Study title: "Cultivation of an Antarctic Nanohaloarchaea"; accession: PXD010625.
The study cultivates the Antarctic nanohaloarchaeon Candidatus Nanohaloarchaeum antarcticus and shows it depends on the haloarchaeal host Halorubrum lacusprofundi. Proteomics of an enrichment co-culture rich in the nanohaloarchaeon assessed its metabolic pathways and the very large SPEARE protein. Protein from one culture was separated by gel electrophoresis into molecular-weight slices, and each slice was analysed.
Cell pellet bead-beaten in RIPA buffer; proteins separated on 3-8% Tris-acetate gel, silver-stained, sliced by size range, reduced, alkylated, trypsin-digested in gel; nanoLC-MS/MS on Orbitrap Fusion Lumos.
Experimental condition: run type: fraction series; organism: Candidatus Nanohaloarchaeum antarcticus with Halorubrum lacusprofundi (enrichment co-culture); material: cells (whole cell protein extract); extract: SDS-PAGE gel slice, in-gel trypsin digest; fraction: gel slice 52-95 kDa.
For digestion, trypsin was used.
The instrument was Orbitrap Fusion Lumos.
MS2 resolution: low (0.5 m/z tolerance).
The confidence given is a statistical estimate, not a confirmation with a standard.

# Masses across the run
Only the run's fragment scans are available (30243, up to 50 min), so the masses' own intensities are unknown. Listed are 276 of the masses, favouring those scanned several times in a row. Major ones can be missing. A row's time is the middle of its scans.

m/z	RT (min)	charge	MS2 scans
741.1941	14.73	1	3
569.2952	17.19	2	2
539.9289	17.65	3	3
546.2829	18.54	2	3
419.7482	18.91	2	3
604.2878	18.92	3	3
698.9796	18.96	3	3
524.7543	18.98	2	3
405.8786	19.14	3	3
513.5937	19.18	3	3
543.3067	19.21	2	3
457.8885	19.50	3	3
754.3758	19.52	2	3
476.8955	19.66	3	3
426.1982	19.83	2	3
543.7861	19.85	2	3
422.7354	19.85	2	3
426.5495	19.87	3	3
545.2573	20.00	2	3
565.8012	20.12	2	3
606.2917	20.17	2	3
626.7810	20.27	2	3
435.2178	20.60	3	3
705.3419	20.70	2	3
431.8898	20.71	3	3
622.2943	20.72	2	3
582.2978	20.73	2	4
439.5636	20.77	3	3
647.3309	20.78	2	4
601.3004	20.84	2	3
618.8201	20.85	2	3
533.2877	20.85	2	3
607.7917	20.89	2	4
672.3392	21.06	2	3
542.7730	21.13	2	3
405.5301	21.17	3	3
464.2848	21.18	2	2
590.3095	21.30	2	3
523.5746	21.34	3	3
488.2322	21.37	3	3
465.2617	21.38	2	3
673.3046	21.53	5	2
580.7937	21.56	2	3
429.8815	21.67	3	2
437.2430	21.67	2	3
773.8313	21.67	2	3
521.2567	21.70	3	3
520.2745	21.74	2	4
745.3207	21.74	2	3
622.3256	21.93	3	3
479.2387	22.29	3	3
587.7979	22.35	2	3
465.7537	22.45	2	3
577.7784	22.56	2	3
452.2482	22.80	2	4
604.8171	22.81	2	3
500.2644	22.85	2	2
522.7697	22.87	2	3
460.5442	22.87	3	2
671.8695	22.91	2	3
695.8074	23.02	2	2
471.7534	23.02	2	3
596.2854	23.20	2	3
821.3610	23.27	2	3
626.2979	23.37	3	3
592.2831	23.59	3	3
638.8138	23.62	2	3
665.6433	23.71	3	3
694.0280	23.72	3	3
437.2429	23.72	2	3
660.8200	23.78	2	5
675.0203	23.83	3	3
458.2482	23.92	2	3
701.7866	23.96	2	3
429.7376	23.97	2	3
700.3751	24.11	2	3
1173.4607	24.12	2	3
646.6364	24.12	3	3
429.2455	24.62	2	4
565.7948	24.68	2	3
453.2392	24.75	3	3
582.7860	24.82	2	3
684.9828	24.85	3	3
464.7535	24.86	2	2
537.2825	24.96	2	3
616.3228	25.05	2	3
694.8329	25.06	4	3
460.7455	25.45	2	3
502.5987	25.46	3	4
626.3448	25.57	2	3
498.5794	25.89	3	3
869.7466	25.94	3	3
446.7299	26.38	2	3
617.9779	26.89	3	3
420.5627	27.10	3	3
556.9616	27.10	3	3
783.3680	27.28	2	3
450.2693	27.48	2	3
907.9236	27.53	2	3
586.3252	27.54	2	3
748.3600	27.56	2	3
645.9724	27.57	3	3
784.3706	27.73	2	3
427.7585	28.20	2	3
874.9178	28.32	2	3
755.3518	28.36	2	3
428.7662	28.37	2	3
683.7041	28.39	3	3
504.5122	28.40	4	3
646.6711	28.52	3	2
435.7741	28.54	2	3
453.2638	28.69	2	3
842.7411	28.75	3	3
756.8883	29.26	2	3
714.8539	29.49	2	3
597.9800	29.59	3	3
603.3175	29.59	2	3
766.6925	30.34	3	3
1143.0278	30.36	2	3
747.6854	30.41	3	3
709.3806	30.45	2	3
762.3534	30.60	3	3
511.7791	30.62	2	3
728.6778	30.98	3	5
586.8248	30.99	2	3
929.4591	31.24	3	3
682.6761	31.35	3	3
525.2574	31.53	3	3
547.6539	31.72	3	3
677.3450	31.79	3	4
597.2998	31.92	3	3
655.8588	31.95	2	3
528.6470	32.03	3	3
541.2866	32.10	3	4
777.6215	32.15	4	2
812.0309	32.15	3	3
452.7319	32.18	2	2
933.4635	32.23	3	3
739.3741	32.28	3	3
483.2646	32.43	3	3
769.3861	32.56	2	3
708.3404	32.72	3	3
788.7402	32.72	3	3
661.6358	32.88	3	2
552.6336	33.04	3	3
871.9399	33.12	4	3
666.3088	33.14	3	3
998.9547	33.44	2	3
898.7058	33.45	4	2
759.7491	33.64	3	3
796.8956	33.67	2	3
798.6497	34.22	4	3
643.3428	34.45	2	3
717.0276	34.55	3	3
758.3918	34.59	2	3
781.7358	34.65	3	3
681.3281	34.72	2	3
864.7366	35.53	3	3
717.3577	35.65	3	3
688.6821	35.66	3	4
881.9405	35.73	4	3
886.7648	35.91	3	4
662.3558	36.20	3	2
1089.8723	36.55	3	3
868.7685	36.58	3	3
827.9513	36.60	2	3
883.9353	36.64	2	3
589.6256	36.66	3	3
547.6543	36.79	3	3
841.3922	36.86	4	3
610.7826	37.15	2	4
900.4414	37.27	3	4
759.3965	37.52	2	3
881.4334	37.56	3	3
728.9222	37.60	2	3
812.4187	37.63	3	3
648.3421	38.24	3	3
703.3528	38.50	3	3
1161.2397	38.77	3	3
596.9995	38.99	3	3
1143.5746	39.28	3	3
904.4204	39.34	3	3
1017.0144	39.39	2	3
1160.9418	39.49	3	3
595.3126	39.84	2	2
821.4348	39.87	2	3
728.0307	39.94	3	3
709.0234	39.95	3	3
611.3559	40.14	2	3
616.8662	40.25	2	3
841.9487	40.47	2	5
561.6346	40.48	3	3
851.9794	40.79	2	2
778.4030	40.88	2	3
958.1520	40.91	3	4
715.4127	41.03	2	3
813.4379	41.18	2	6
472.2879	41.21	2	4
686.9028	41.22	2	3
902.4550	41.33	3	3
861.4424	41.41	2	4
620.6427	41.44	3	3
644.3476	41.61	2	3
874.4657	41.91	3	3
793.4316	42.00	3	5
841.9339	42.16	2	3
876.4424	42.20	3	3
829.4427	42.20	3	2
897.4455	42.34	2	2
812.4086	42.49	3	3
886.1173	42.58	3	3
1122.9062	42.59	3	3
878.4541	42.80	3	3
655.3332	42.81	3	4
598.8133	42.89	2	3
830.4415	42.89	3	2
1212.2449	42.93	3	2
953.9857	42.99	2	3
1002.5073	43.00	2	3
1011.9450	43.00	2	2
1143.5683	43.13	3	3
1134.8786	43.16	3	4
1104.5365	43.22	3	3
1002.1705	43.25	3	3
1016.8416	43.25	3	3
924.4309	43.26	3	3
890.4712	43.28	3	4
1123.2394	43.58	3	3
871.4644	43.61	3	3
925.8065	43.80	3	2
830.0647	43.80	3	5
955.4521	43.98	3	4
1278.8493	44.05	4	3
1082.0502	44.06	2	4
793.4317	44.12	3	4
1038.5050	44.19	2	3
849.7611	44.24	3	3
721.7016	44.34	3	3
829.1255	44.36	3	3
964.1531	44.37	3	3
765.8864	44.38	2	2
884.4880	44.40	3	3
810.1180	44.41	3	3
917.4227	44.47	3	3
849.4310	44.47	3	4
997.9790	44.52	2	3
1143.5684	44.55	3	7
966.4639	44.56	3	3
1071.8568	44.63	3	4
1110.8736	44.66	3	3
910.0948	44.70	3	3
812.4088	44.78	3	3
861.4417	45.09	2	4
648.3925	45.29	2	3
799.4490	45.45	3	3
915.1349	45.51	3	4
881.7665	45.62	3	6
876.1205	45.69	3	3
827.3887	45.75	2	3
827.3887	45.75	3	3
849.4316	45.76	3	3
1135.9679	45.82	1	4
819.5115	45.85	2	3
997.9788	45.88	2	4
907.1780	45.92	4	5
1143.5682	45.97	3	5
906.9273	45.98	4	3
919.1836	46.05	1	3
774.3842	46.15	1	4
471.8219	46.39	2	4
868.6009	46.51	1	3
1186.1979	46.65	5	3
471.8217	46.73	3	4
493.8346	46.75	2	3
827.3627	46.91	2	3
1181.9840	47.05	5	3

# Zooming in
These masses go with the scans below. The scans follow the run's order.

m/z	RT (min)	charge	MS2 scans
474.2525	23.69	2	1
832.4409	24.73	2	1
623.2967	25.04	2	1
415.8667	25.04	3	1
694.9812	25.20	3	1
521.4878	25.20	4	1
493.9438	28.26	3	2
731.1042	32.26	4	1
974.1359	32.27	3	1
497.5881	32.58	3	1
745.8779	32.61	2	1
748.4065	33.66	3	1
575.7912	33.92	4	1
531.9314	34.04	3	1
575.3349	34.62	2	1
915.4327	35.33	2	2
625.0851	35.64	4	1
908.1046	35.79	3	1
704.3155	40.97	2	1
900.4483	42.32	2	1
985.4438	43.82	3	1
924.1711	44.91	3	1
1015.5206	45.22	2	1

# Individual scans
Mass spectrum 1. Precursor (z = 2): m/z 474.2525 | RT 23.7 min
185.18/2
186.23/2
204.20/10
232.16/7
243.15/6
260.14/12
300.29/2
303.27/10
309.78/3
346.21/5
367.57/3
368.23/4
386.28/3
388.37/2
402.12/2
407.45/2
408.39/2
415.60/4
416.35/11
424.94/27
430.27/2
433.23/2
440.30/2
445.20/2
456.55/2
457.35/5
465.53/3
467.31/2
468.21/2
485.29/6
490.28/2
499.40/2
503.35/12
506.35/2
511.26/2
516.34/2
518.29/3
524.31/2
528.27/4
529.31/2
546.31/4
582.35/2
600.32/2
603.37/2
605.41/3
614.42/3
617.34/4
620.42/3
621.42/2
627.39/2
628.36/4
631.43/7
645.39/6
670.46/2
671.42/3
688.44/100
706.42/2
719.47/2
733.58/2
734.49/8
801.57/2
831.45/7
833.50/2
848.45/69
Top candidate: VC(+57.02)GQSLVGK (very strong)
Annotation: y2 204.20; a2 232.16; b2 260.14; y3 303.27; y4 416.35; y8++ 424.94; y5-H2O 485.29; y5 503.35; y6-NH3 614.42; a6 617.34; b6-H2O 627.39; b6-NH3 628.36; y6 631.43; b6 645.39; y7-NH3 671.42; y7 688.44; y8-NH3 831.45; y8 848.45

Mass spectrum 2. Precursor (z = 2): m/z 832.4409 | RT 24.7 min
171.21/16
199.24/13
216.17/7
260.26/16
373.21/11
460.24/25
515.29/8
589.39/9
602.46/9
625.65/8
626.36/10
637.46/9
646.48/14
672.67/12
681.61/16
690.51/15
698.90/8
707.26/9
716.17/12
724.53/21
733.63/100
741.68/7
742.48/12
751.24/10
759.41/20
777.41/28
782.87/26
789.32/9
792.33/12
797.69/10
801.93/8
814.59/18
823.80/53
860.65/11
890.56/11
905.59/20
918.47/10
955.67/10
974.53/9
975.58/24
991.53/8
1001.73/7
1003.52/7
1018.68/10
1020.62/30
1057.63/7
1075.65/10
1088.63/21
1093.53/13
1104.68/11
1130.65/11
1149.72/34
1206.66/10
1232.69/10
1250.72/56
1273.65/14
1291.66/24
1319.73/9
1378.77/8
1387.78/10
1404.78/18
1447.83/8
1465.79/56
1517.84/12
Top candidate: unknown

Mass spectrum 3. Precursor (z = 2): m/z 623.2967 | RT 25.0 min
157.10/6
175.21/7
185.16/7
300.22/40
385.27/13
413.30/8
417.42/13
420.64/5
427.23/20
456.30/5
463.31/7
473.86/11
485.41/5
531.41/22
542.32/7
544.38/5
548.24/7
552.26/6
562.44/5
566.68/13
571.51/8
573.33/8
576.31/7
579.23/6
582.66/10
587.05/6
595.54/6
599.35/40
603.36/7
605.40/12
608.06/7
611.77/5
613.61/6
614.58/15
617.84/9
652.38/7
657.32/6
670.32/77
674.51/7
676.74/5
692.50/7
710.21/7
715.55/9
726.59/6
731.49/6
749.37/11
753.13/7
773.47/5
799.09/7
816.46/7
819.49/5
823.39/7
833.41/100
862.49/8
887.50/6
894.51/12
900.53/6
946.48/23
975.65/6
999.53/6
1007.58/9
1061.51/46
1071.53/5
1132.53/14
Top candidate: LADLYAGDHDR (very strong)
Annotation: y1 175.21; b2 185.16; b3 300.22; a4 385.27; b4 413.30; y7++ 417.42; y3 427.23; y8++ 473.86; y9++ 531.41; y4 542.32; y10++ 566.68; b5 576.31; y5 599.35; precursor-H2O++ 614.58; y6-H2O 652.38; y6 670.32; y7-NH3 816.46; b8 819.49; y7 833.41; y8 946.48; y9 1061.51; b10 1071.53; y10 1132.53

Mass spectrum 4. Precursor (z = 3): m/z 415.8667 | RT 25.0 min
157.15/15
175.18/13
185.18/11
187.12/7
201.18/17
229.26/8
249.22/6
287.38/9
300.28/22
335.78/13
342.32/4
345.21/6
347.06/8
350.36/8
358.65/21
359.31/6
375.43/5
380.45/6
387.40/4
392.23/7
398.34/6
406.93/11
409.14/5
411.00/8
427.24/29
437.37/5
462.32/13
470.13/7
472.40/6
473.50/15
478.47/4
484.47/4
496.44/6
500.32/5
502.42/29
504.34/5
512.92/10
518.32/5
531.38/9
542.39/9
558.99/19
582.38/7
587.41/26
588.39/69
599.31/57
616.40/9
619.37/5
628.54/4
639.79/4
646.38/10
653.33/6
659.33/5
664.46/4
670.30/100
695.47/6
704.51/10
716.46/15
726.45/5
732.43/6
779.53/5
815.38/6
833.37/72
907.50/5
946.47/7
The same neutral mass as scan 3, in a different charge state and at about the same time. Shared peaks include scan 3's y1, y3, y4, y5, y6, y7, y8 and y9++.
Top candidate: LADLYAGDHDR (very strong)
Annotation: a2 or y1-H2O 157.15; y1 175.18; b2 185.18; b3 or y5++ 300.28; y6++ 335.78; y3 427.24; y9++ 531.38; y4 542.39; y5 599.31; y6-NH3 653.33; y6 670.30; b7 704.51; y7-H2O 815.38; y7 833.37; y8 946.47

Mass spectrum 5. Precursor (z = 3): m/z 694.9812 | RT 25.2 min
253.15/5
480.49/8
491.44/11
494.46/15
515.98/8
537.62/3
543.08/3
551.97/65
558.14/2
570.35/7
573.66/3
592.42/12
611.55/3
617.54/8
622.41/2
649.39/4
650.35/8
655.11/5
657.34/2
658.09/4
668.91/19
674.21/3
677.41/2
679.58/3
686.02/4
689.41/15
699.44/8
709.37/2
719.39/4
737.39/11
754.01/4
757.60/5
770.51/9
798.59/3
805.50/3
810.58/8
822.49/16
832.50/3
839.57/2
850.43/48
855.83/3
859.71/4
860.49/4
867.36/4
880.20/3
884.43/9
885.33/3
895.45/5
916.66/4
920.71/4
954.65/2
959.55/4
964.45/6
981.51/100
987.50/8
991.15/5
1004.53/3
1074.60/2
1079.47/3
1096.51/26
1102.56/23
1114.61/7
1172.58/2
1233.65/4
Top candidate: SRNYESLHDPNAEYTMR (very strong)
Annotation: y8++ 491.44; b8++ 494.46; b9++ 551.97; y4 570.35; y10++ 617.54; b5 650.35; b11++ 657.34; precursor-H2O+++ 689.41; y5 699.44; b6-H2O 719.39; b6 737.39; y6 770.51; a7 822.49; b7-H2O 832.50; b7 850.43; y7 884.43; y7 isotope 885.33; y8-NH3 964.45; y8 981.51; b8 987.50; y9-NH3 1079.47; y9 1096.51; b9 1102.56; y10 1233.65

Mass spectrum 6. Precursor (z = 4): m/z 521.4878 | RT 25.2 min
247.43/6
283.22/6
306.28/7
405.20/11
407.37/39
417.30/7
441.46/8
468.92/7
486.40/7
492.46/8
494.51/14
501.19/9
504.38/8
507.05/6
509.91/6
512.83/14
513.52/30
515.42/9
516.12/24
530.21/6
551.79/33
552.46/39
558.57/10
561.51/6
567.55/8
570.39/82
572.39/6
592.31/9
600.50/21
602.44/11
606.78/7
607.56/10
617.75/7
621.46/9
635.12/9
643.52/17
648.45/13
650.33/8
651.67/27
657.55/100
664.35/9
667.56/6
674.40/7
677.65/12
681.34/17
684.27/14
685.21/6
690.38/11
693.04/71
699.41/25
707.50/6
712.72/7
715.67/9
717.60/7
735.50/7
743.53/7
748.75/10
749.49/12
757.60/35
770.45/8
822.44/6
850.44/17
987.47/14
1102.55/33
Same neutral mass as scan 5, at another charge and at about the same time. Shared peaks include that scan's b8, b8++, b9, b9++, b11++, y4, y5 and y6.
Top candidate: SRNYESLHDPNAEYTMR (very strong)
Annotation: y2 306.28; y3 407.37; b8++ 494.51; b4-NH3 504.38; b9++ 551.79; y4 570.39; b10++ 600.50; b11-H2O++ 648.45; b5 650.33; b11++ 657.55; y5-H2O 681.34; b12++ 693.04; y5 699.41; y12++ 717.60; b13++ 757.60; y6 770.45; a7 822.44; b7 850.44; b8 987.47; b9 1102.55

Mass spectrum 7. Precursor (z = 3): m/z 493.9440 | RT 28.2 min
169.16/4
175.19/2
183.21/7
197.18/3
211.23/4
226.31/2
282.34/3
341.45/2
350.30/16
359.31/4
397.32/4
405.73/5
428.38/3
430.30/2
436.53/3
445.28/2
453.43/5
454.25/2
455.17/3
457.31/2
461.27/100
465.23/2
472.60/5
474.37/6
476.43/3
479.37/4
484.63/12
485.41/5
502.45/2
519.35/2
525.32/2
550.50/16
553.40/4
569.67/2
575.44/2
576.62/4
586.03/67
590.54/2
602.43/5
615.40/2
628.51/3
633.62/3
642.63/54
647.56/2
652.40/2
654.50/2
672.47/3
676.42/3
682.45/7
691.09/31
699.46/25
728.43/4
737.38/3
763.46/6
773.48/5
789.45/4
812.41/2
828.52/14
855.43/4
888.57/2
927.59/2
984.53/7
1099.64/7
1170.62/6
Top candidate: VPLADGVEPKDIAR (very strong)
Annotation: a2 169.16; y1 175.19; b2 197.18; a3 282.34; y6++ 350.30; y3 359.31; y4-NH3 457.31; y13+++ 461.27; y4 474.37; y9-NH3++ 484.63; y10++ 550.50; b6 553.40; y11++ 586.03; y5 602.43; y12++ 642.63; b7 652.40; y13++ 691.09; y6 699.46; b8-H2O 763.46; y7 828.52; y8 927.59; y9 984.53; y10 1099.64; y11 1170.62

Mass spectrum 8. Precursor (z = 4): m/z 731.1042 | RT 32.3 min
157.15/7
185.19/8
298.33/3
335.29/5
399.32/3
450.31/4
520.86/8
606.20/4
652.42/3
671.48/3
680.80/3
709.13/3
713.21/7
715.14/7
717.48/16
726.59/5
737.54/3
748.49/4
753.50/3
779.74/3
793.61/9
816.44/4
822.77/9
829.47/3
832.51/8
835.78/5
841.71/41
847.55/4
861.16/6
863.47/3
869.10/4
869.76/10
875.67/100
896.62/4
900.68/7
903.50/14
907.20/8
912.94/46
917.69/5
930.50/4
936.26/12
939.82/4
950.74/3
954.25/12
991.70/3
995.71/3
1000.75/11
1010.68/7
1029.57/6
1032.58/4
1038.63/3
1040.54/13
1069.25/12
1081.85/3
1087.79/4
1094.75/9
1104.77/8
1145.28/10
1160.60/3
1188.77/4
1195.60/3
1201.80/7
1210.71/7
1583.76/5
Top candidate: ALITGSGLAHEAGNAESMGIHADPAVDMGK selected as M+1 (very strong)
Annotation: a2 157.15; b2 185.19; b3 298.33; y3 335.29; b4 399.32; y4 450.31; y10++ 520.86; y13++ 671.48; y7 717.48; y24+++ 793.61; y25+++ 822.77; y8 832.51; y26+++ 841.71; b19-H2O++ 875.67; y18++ 900.68; y9 903.50; y28+++ 912.94; y19++ 936.26; y20++ or b21-H2O++ 1000.75; b11-H2O 1032.58; y10 1040.54; y21++ 1069.25; y22++ 1104.77; y12 1210.71

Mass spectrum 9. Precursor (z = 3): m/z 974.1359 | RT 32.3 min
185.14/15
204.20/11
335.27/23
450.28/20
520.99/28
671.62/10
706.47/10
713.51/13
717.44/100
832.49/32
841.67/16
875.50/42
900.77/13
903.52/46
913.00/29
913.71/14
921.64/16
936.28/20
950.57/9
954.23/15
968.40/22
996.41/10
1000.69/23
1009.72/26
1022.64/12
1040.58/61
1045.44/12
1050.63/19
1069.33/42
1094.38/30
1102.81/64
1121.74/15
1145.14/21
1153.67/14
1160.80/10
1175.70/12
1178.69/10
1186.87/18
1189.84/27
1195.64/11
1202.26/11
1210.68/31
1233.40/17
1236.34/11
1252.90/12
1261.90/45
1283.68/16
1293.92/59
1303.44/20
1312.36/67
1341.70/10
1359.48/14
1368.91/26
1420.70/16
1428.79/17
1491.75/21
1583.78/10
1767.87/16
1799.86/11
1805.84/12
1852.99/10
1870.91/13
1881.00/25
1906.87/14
Top candidate: ALITGSGLAHEAGNAESMGIHADPAVDMGK (very strong)
Annotation: b2 185.14; y2 204.20; y3 335.27; y4 450.28; y10++ 520.99; y13++ 671.62; b8 713.51; y7 717.44; y8 832.49; y26+++ 841.67; y27+++ or b19-H2O++ 875.50; y18++ 900.77; y9 903.52; y28+++ 913.00; b10 921.64; y19++ 936.28; y29+++ 950.57; precursor-H2O+++ 968.40; y20++ or b21-H2O++ 1000.69; b21++ 1009.72; a11 or y10-H2O 1022.64; y10 1040.58; b22++ 1045.44; b11 1050.63; y21++ 1069.33; b23++ 1102.81; b12 1121.74; y11 1153.67; b13 1178.69; b25++ 1186.87; y24++ 1189.84; y12 1210.68; y25++ 1233.40; b26++ 1236.34; y26-H2O++ 1252.90; y26++ 1261.90; b27++ 1293.92; y27++ 1312.36; y13 1341.70; b28++ 1359.48; y28++ 1368.91; y14 1428.79; b19 1767.87; y18 1799.86; y19 1870.91; b20 1881.00

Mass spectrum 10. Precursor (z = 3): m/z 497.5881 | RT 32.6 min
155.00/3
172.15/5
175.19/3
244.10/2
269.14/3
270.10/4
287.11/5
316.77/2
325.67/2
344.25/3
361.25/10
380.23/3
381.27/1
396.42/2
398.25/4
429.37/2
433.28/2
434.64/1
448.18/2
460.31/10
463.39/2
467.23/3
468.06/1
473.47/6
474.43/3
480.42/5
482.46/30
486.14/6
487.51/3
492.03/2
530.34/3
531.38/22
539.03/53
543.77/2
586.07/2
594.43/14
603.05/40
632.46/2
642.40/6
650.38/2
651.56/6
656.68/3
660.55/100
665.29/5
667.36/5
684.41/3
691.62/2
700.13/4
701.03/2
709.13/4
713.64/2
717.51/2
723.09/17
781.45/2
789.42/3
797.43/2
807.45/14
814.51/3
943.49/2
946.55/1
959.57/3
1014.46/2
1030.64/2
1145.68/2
Top candidate: GNDQLRFEAVWR (very strong)
Annotation: b2-NH3 155.00; b2 172.15; y1 175.19; b3-H2O 269.14; b3-NH3 270.10; b3 287.11; y2-NH3 344.25; y2 361.25; b4-NH3 398.25; y3 460.31; y7++ 482.46; y4 531.38; y8++ 539.03; y9++ 603.05; y5-H2O 642.40; y10++ 660.55; b6-NH3 667.36; b6 684.41; y6-H2O 789.42; y6 807.45; b8-NH3 943.49

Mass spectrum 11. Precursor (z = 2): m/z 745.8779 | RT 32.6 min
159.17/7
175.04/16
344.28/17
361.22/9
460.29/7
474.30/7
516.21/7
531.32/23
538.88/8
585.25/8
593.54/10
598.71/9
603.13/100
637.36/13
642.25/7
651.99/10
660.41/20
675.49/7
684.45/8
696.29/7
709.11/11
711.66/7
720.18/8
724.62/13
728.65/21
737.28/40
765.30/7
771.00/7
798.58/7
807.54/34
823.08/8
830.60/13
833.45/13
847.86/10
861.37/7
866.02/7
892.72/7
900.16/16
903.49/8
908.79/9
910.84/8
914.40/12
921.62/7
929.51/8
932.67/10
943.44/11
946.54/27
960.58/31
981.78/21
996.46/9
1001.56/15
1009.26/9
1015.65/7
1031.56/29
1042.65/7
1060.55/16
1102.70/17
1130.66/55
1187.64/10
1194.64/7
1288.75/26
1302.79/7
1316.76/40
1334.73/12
Same neutral mass as scan 10, in a different charge state and at about the same time. The peaks in common include that scan's b6, y2, y3, y4, y6, y8++ and y9++.
Top candidate: GNDQLRFEAVWR (very strong)
Annotation: imm W 159.17; y2-NH3 344.28; y2 361.22; y3 460.29; y4 531.32; y8++ 538.88; y9++ 603.13; y5 660.41; b6 684.45; precursor-H2O++ 737.28; y6 807.54; b8-NH3 943.44; y7-NH3 946.54; b8 960.58; b9 1031.56; b10 1130.66; y9-NH3 1187.64; a11 1288.75; y10-NH3 1302.79; b11 1316.76

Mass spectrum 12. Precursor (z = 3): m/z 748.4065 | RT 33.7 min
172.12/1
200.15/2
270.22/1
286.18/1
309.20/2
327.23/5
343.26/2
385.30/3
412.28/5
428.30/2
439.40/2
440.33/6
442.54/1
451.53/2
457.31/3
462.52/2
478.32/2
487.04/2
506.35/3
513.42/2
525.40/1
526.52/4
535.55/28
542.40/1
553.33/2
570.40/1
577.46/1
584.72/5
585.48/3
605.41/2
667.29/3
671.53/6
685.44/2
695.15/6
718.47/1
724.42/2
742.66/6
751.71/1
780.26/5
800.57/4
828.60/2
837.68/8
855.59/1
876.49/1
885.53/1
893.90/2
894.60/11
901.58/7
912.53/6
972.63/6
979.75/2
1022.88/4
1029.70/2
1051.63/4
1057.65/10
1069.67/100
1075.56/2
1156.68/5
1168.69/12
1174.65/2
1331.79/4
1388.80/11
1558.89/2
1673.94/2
Top candidate: QASGLIDGLGYVPATESAKPLR (very strong)
Annotation: b2 200.15; b4-NH3 327.23; y3 385.30; b5-NH3 440.33; y8++ 451.53; b5 457.31; y4 513.42; y10++ 535.55; b6-NH3 553.33; b6 570.40; y6 671.53; b7 685.44; y13++ 695.15; b8-H2O 724.42; y15++ 780.26; y7 800.57; y16++ 837.68; y8 901.58; b10 912.53; y9 972.63; y20++ 1022.88; y10-H2O 1051.63; b11-H2O or y21++ 1057.65; y10 1069.67; b11 1075.56; b12-H2O 1156.68; y11 1168.69; b12 1174.65; y12 1331.79; y13 1388.80; y15 1558.89; y16 1673.94

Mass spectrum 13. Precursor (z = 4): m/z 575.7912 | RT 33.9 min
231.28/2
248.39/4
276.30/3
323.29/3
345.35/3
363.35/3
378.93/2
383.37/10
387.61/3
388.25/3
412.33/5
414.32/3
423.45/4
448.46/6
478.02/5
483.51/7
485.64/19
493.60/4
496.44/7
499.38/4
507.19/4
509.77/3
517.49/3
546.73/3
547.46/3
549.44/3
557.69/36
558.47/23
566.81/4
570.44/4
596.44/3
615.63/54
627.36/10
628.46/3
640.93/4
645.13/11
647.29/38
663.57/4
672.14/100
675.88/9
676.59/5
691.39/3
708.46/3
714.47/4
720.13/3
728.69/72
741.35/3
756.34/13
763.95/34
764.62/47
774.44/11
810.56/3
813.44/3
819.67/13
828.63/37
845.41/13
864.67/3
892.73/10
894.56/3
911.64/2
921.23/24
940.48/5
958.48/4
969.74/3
Top candidate: QFSPGGAEALIDERDAFIAHR (very strong)
Annotation: b2 276.30; b3 363.35; y3 383.37; y4 496.44; y10++ 615.63; b7-H2O 627.36; b7-H2O isotope 628.46; b7 645.13; y11++ 672.14; y19+++ 675.88; y6 714.47; y12++ 728.69; b8-H2O 756.34; y13++ 763.95; b8 774.44; y14-H2O++ 819.67; y14++ 828.63; b9 845.41; y16++ 892.73; y17++ 921.23; b10 958.48; y18++ 969.74

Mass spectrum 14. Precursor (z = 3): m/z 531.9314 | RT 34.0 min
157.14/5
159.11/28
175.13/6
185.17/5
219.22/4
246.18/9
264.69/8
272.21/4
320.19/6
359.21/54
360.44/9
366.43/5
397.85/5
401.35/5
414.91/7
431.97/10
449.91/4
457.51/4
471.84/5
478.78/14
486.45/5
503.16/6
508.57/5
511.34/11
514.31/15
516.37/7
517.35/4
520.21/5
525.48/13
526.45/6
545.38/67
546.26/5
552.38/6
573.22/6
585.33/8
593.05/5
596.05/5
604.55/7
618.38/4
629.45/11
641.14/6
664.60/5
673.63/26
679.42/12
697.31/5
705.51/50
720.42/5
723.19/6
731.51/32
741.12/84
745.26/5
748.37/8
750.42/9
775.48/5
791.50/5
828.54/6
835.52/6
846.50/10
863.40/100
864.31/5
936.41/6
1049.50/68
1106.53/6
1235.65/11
Top candidate: LAERDYDWWIAR (very strong)
Annotation: imm W 159.11; y1 175.13; b2 185.17; y2 246.18; y3 359.21; b7++ 431.97; b8++ 525.48; y4 545.38; y4 isotope 546.26; b5 585.33; b9++ 618.38; y10++ 705.51; y5 731.51; y11++ 741.12; b6 748.37; y6 846.50; b7 863.40; b7 isotope 864.31; b8 1049.50; y8-H2O 1106.53; b9 1235.65

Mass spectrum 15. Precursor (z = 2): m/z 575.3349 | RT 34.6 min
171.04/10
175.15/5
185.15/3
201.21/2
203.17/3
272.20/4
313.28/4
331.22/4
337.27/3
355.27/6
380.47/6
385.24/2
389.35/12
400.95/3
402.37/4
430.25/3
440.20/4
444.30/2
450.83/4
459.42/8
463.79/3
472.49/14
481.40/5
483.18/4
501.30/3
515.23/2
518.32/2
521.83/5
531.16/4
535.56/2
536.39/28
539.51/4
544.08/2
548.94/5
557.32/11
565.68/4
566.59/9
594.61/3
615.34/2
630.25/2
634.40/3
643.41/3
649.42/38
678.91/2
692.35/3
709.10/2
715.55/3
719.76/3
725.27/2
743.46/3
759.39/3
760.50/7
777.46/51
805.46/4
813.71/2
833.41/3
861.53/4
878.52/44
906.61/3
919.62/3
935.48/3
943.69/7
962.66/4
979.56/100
Top candidate: AVTTQLFTLR (very strong)
Annotation: b2 171.04; y1 175.15; b3 272.20; b4-H2O 355.27; y3 389.35; b5-H2O 483.18; b5 501.30; y4-H2O 518.32; y4 536.39; precursor-H2O++ 566.59; y5 649.42; b7-H2O 743.46; y6-H2O 759.39; y6-NH3 760.50; y6 777.46; y7-NH3 861.53; y7 878.52; y8 979.56

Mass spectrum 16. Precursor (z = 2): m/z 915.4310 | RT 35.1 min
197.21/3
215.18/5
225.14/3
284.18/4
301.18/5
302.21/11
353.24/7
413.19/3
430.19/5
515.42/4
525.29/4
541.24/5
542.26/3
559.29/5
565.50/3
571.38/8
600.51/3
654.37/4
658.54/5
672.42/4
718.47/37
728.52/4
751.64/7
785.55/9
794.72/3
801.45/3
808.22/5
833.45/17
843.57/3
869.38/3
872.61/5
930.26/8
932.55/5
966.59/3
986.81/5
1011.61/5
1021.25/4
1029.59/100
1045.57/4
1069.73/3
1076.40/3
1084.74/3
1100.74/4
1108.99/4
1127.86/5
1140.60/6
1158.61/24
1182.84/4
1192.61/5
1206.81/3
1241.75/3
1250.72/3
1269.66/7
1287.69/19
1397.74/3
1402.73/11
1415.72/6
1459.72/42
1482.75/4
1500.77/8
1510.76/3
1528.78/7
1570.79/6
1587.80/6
Top candidate: E(+14.02)VQGDEEPVDFRLPGE (strong)
Annotation: a2 215.18; b2-H2O 225.14; y3-H2O 284.18; y3 302.21; b3-H2O 353.24; b5-H2O 525.29; y5 571.38; b6-H2O 654.37; b6 672.42; y6 718.47; y14-H2O++ 785.55; b7 801.45; y7 833.45; y8 932.55; y9-H2O 1011.61; y9 1029.59; y10-H2O 1140.60; y10 1158.61; y11-H2O 1269.66; y11 1287.69; b12-H2O 1397.74; y12 1402.73; b12 1415.72; y13 1459.72; a13 1500.77; b13-H2O 1510.76; b13 1528.78; y14-NH3 1570.79; y14 1587.80

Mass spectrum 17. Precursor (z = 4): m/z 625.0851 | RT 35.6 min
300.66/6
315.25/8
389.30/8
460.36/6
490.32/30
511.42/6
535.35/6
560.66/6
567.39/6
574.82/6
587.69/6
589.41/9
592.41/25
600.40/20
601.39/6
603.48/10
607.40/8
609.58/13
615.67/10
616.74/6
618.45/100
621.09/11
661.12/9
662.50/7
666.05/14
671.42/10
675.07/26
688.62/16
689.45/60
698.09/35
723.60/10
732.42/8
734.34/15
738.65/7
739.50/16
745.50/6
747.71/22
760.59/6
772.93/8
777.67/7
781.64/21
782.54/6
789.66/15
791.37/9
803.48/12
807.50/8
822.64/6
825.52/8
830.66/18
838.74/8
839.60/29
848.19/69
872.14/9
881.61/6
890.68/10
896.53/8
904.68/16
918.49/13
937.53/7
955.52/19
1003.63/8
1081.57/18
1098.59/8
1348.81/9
Top candidate: KAFLEVDDYKNAVSNLAQTTLR selected as M+1 (very strong)
Annotation: y3 389.30; b4 460.36; y4 490.32; b5 589.41; y5-H2O 600.40; y5 618.45; b11++ 662.50; b6-NH3 or y6-H2O 671.42; y6 689.45; b12++ 698.09; b13++ 747.71; b14++ 791.37; b7 803.48; b15++ 848.19; b16++ 904.68; b8 918.49; y9 1003.63; b9 1081.57

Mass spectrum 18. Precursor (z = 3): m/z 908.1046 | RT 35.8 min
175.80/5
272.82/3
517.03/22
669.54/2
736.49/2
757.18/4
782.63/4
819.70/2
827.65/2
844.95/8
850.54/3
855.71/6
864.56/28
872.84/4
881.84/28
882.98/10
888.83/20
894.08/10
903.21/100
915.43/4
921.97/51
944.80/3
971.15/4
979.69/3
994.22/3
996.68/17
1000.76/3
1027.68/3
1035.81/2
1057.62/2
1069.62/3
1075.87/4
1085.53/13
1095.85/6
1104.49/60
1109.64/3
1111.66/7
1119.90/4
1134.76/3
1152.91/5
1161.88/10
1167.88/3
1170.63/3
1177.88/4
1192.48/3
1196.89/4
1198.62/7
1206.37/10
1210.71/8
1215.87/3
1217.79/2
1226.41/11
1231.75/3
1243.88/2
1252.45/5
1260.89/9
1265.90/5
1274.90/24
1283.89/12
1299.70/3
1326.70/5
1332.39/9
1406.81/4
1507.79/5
Top candidate: RDEDGYYWITGRVDDVLNVSGHR (very strong)
Annotation: y6 669.54; b12++ 757.18; y7 782.63; y15++ 819.70; b16++ 971.15; y17++ 994.22; y9 996.68; b17++ 1027.68; b8 1085.53; y19++ 1104.49; y10 1111.66; y20++ 1161.88; a9 1170.63; b20++ 1177.88; b9 1198.62; b21++ 1206.37; y11 1210.71; y21++ 1226.41; b22++ or y22-H2O++ 1274.90; y22++ 1283.89; b10 1299.70; y13-NH3 1406.81

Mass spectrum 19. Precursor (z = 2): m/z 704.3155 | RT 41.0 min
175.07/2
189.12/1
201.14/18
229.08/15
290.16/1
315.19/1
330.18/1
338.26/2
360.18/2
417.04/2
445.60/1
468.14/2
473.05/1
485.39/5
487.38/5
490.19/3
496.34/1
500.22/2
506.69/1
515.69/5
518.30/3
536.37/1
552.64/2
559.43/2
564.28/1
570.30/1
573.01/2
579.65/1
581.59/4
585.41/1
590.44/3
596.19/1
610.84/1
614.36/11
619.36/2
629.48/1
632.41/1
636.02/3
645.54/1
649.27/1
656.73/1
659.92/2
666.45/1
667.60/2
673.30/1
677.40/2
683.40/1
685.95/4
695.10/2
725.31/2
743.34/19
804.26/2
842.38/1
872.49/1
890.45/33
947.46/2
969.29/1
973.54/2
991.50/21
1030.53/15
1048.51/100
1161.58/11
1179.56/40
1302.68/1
Top candidate: DLMGTFEEFYR (very strong)
Annotation: y1 175.07; a2 201.14; b2 229.08; y2 338.26; b3 360.18; y3 485.39; y7-H2O++ 487.38; a5 490.19; y8-H2O++ 515.69; b5 518.30; y9++ 590.44; y4 614.36; y5 743.34; y6 890.45; y7 991.50; y8-H2O 1030.53; y8 1048.51; y9-H2O 1161.58; y9 1179.56

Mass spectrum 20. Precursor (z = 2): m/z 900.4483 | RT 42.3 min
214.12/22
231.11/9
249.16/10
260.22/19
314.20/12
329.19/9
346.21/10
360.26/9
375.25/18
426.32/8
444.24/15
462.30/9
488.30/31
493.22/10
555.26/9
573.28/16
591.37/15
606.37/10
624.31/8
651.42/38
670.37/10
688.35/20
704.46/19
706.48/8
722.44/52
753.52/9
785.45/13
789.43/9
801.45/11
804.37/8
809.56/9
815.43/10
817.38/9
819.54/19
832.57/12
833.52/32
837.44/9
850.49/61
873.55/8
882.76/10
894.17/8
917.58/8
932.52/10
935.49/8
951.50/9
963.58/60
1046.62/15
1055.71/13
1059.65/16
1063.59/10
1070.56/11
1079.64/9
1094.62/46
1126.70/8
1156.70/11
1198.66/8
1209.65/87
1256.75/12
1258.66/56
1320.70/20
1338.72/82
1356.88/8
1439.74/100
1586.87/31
Top candidate: GGVFTEDM(+15.99)IQGFLELK (strong)
Annotation: b3 214.12; y2 260.22; b5-H2O 444.24; b5 462.30; b6-H2O 573.28; b6 591.37; b7-H2O 688.35; y6 706.48; y7-NH3 817.38; y9 1094.62; y10 1209.65; y11-H2O 1320.70; y11 1338.72; y12 1439.74; y13 1586.87

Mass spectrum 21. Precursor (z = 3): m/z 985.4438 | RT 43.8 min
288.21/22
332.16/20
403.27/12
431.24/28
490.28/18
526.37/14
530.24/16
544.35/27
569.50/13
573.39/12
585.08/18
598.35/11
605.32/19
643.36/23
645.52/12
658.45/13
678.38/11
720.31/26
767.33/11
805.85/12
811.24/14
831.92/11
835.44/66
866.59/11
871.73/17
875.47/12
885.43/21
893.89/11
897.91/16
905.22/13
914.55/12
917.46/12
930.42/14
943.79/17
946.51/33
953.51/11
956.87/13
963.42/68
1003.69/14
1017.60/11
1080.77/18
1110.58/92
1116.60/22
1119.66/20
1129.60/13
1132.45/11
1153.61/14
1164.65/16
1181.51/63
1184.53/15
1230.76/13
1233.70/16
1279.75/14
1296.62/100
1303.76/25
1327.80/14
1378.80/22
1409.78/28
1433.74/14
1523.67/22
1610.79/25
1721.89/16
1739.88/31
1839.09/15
Top candidate: TDDVLVTADWVESNLDAFQDDDSDLR (very strong)
Annotation: y2 288.21; b3 332.16; y3 403.27; b4 431.24; y4 490.28; b5-H2O 526.37; b5 544.35; y5 605.32; b6 643.36; y6 720.31; y14++ 805.85; y7 835.44; b9 930.42; y8-NH3 946.51; y8 963.42; y9 1110.58; b10 1116.60; y10 1181.51; y11 1296.62; y12 1409.78; y13 1523.67; y14 1610.79; y15 1739.88

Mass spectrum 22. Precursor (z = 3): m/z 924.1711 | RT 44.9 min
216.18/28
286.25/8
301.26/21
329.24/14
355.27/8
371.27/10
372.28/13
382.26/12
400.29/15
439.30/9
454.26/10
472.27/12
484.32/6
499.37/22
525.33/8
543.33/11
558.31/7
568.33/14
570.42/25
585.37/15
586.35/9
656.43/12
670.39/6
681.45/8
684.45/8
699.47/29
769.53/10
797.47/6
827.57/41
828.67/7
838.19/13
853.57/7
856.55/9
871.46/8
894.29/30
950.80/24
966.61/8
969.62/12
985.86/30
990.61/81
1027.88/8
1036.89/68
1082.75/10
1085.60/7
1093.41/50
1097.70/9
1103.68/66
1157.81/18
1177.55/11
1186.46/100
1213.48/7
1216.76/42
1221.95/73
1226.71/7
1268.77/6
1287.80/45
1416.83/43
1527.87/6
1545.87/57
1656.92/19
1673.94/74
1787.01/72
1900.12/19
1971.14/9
Top candidate: TGGLAGEITAIIQEEALLYQEAPVKR (very strong)
Annotation: b3 216.18; a4 301.26; b4 329.24; a5 372.28; b5-H2O 382.26; b5 400.29; b6-H2O 439.30; y4 499.37; a7 558.31; b7-H2O 568.33; y5 570.42; y6 or b8 699.47; y7 827.57; y7 isotope 828.67; b10-H2O 853.57; b10 871.46; y15++ 894.29; y16++ 950.80; b11-H2O 966.61; y17++ 985.86; y8 990.61; b20-H2O++ or y18-H2O++ 1027.88; y18++ or b20++ 1036.89; y9-H2O 1085.60; y19++ 1093.41; b12 1097.70; y9 1103.68; y20++ 1157.81; y21++ 1186.46; y10 1216.76; y22++ 1221.95; y11 1287.80; y12 1416.83; y13-H2O 1527.87; y13 1545.87; y14-NH3 1656.92; y14 1673.94; y15 1787.01; y16 1900.12; y17 1971.14

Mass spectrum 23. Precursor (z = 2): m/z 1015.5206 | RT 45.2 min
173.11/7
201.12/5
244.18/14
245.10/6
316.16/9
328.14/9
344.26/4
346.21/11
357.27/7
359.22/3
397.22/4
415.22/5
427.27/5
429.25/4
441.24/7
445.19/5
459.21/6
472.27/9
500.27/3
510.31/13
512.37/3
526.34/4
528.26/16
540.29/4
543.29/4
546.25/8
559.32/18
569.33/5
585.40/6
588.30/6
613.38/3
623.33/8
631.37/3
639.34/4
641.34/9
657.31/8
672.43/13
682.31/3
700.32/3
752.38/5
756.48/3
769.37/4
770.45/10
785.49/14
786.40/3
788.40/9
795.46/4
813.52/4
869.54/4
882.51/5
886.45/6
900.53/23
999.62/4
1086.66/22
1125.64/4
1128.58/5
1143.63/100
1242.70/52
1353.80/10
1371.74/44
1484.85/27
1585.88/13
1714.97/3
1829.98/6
Top candidate: SIDDTLELGWDLLSDLPK (very strong)
Annotation: a2 173.11; b2 201.12; y2 244.18; b3 316.16; y3 357.27; y4 472.27; y5 559.32; y6 672.43; b7-H2O 756.48; y7 785.49; y7 isotope 786.40; b8-H2O 869.54; y8-H2O 882.51; y8 900.53; y9 1086.66; y10-H2O 1125.64; y10 1143.63; y15 1714.97; y16 1829.98

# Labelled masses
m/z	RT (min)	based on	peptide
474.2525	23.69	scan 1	VC(+57.02)GQSLVGK
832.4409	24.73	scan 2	no label
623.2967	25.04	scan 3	LADLYAGDHDR
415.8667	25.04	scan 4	LADLYAGDHDR
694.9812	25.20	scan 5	SRNYESLHDPNAEYTMR
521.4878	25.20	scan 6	SRNYESLHDPNAEYTMR
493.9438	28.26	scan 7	VPLADGVEPKDIAR
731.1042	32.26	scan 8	ALITGSGLAHEAGNAESMGIHADPAVDMGK selected as M+1
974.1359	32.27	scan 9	ALITGSGLAHEAGNAESMGIHADPAVDMGK
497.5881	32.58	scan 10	GNDQLRFEAVWR
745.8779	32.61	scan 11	GNDQLRFEAVWR
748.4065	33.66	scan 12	QASGLIDGLGYVPATESAKPLR
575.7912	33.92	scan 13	QFSPGGAEALIDERDAFIAHR
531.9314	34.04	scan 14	LAERDYDWWIAR
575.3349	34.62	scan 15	AVTTQLFTLR
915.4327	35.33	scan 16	E(+14.02)VQGDEEPVDFRLPGE
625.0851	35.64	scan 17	KAFLEVDDYKNAVSNLAQTTLR selected as M+1
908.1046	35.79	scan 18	RDEDGYYWITGRVDDVLNVSGHR
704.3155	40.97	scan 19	DLMGTFEEFYR
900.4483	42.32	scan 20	GGVFTEDM(+15.99)IQGFLELK
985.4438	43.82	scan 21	TDDVLVTADWVESNLDAFQDDDSDLR
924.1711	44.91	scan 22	TGGLAGEITAIIQEEALLYQEAPVKR
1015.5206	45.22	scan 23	SIDDTLELGWDLLSDLPK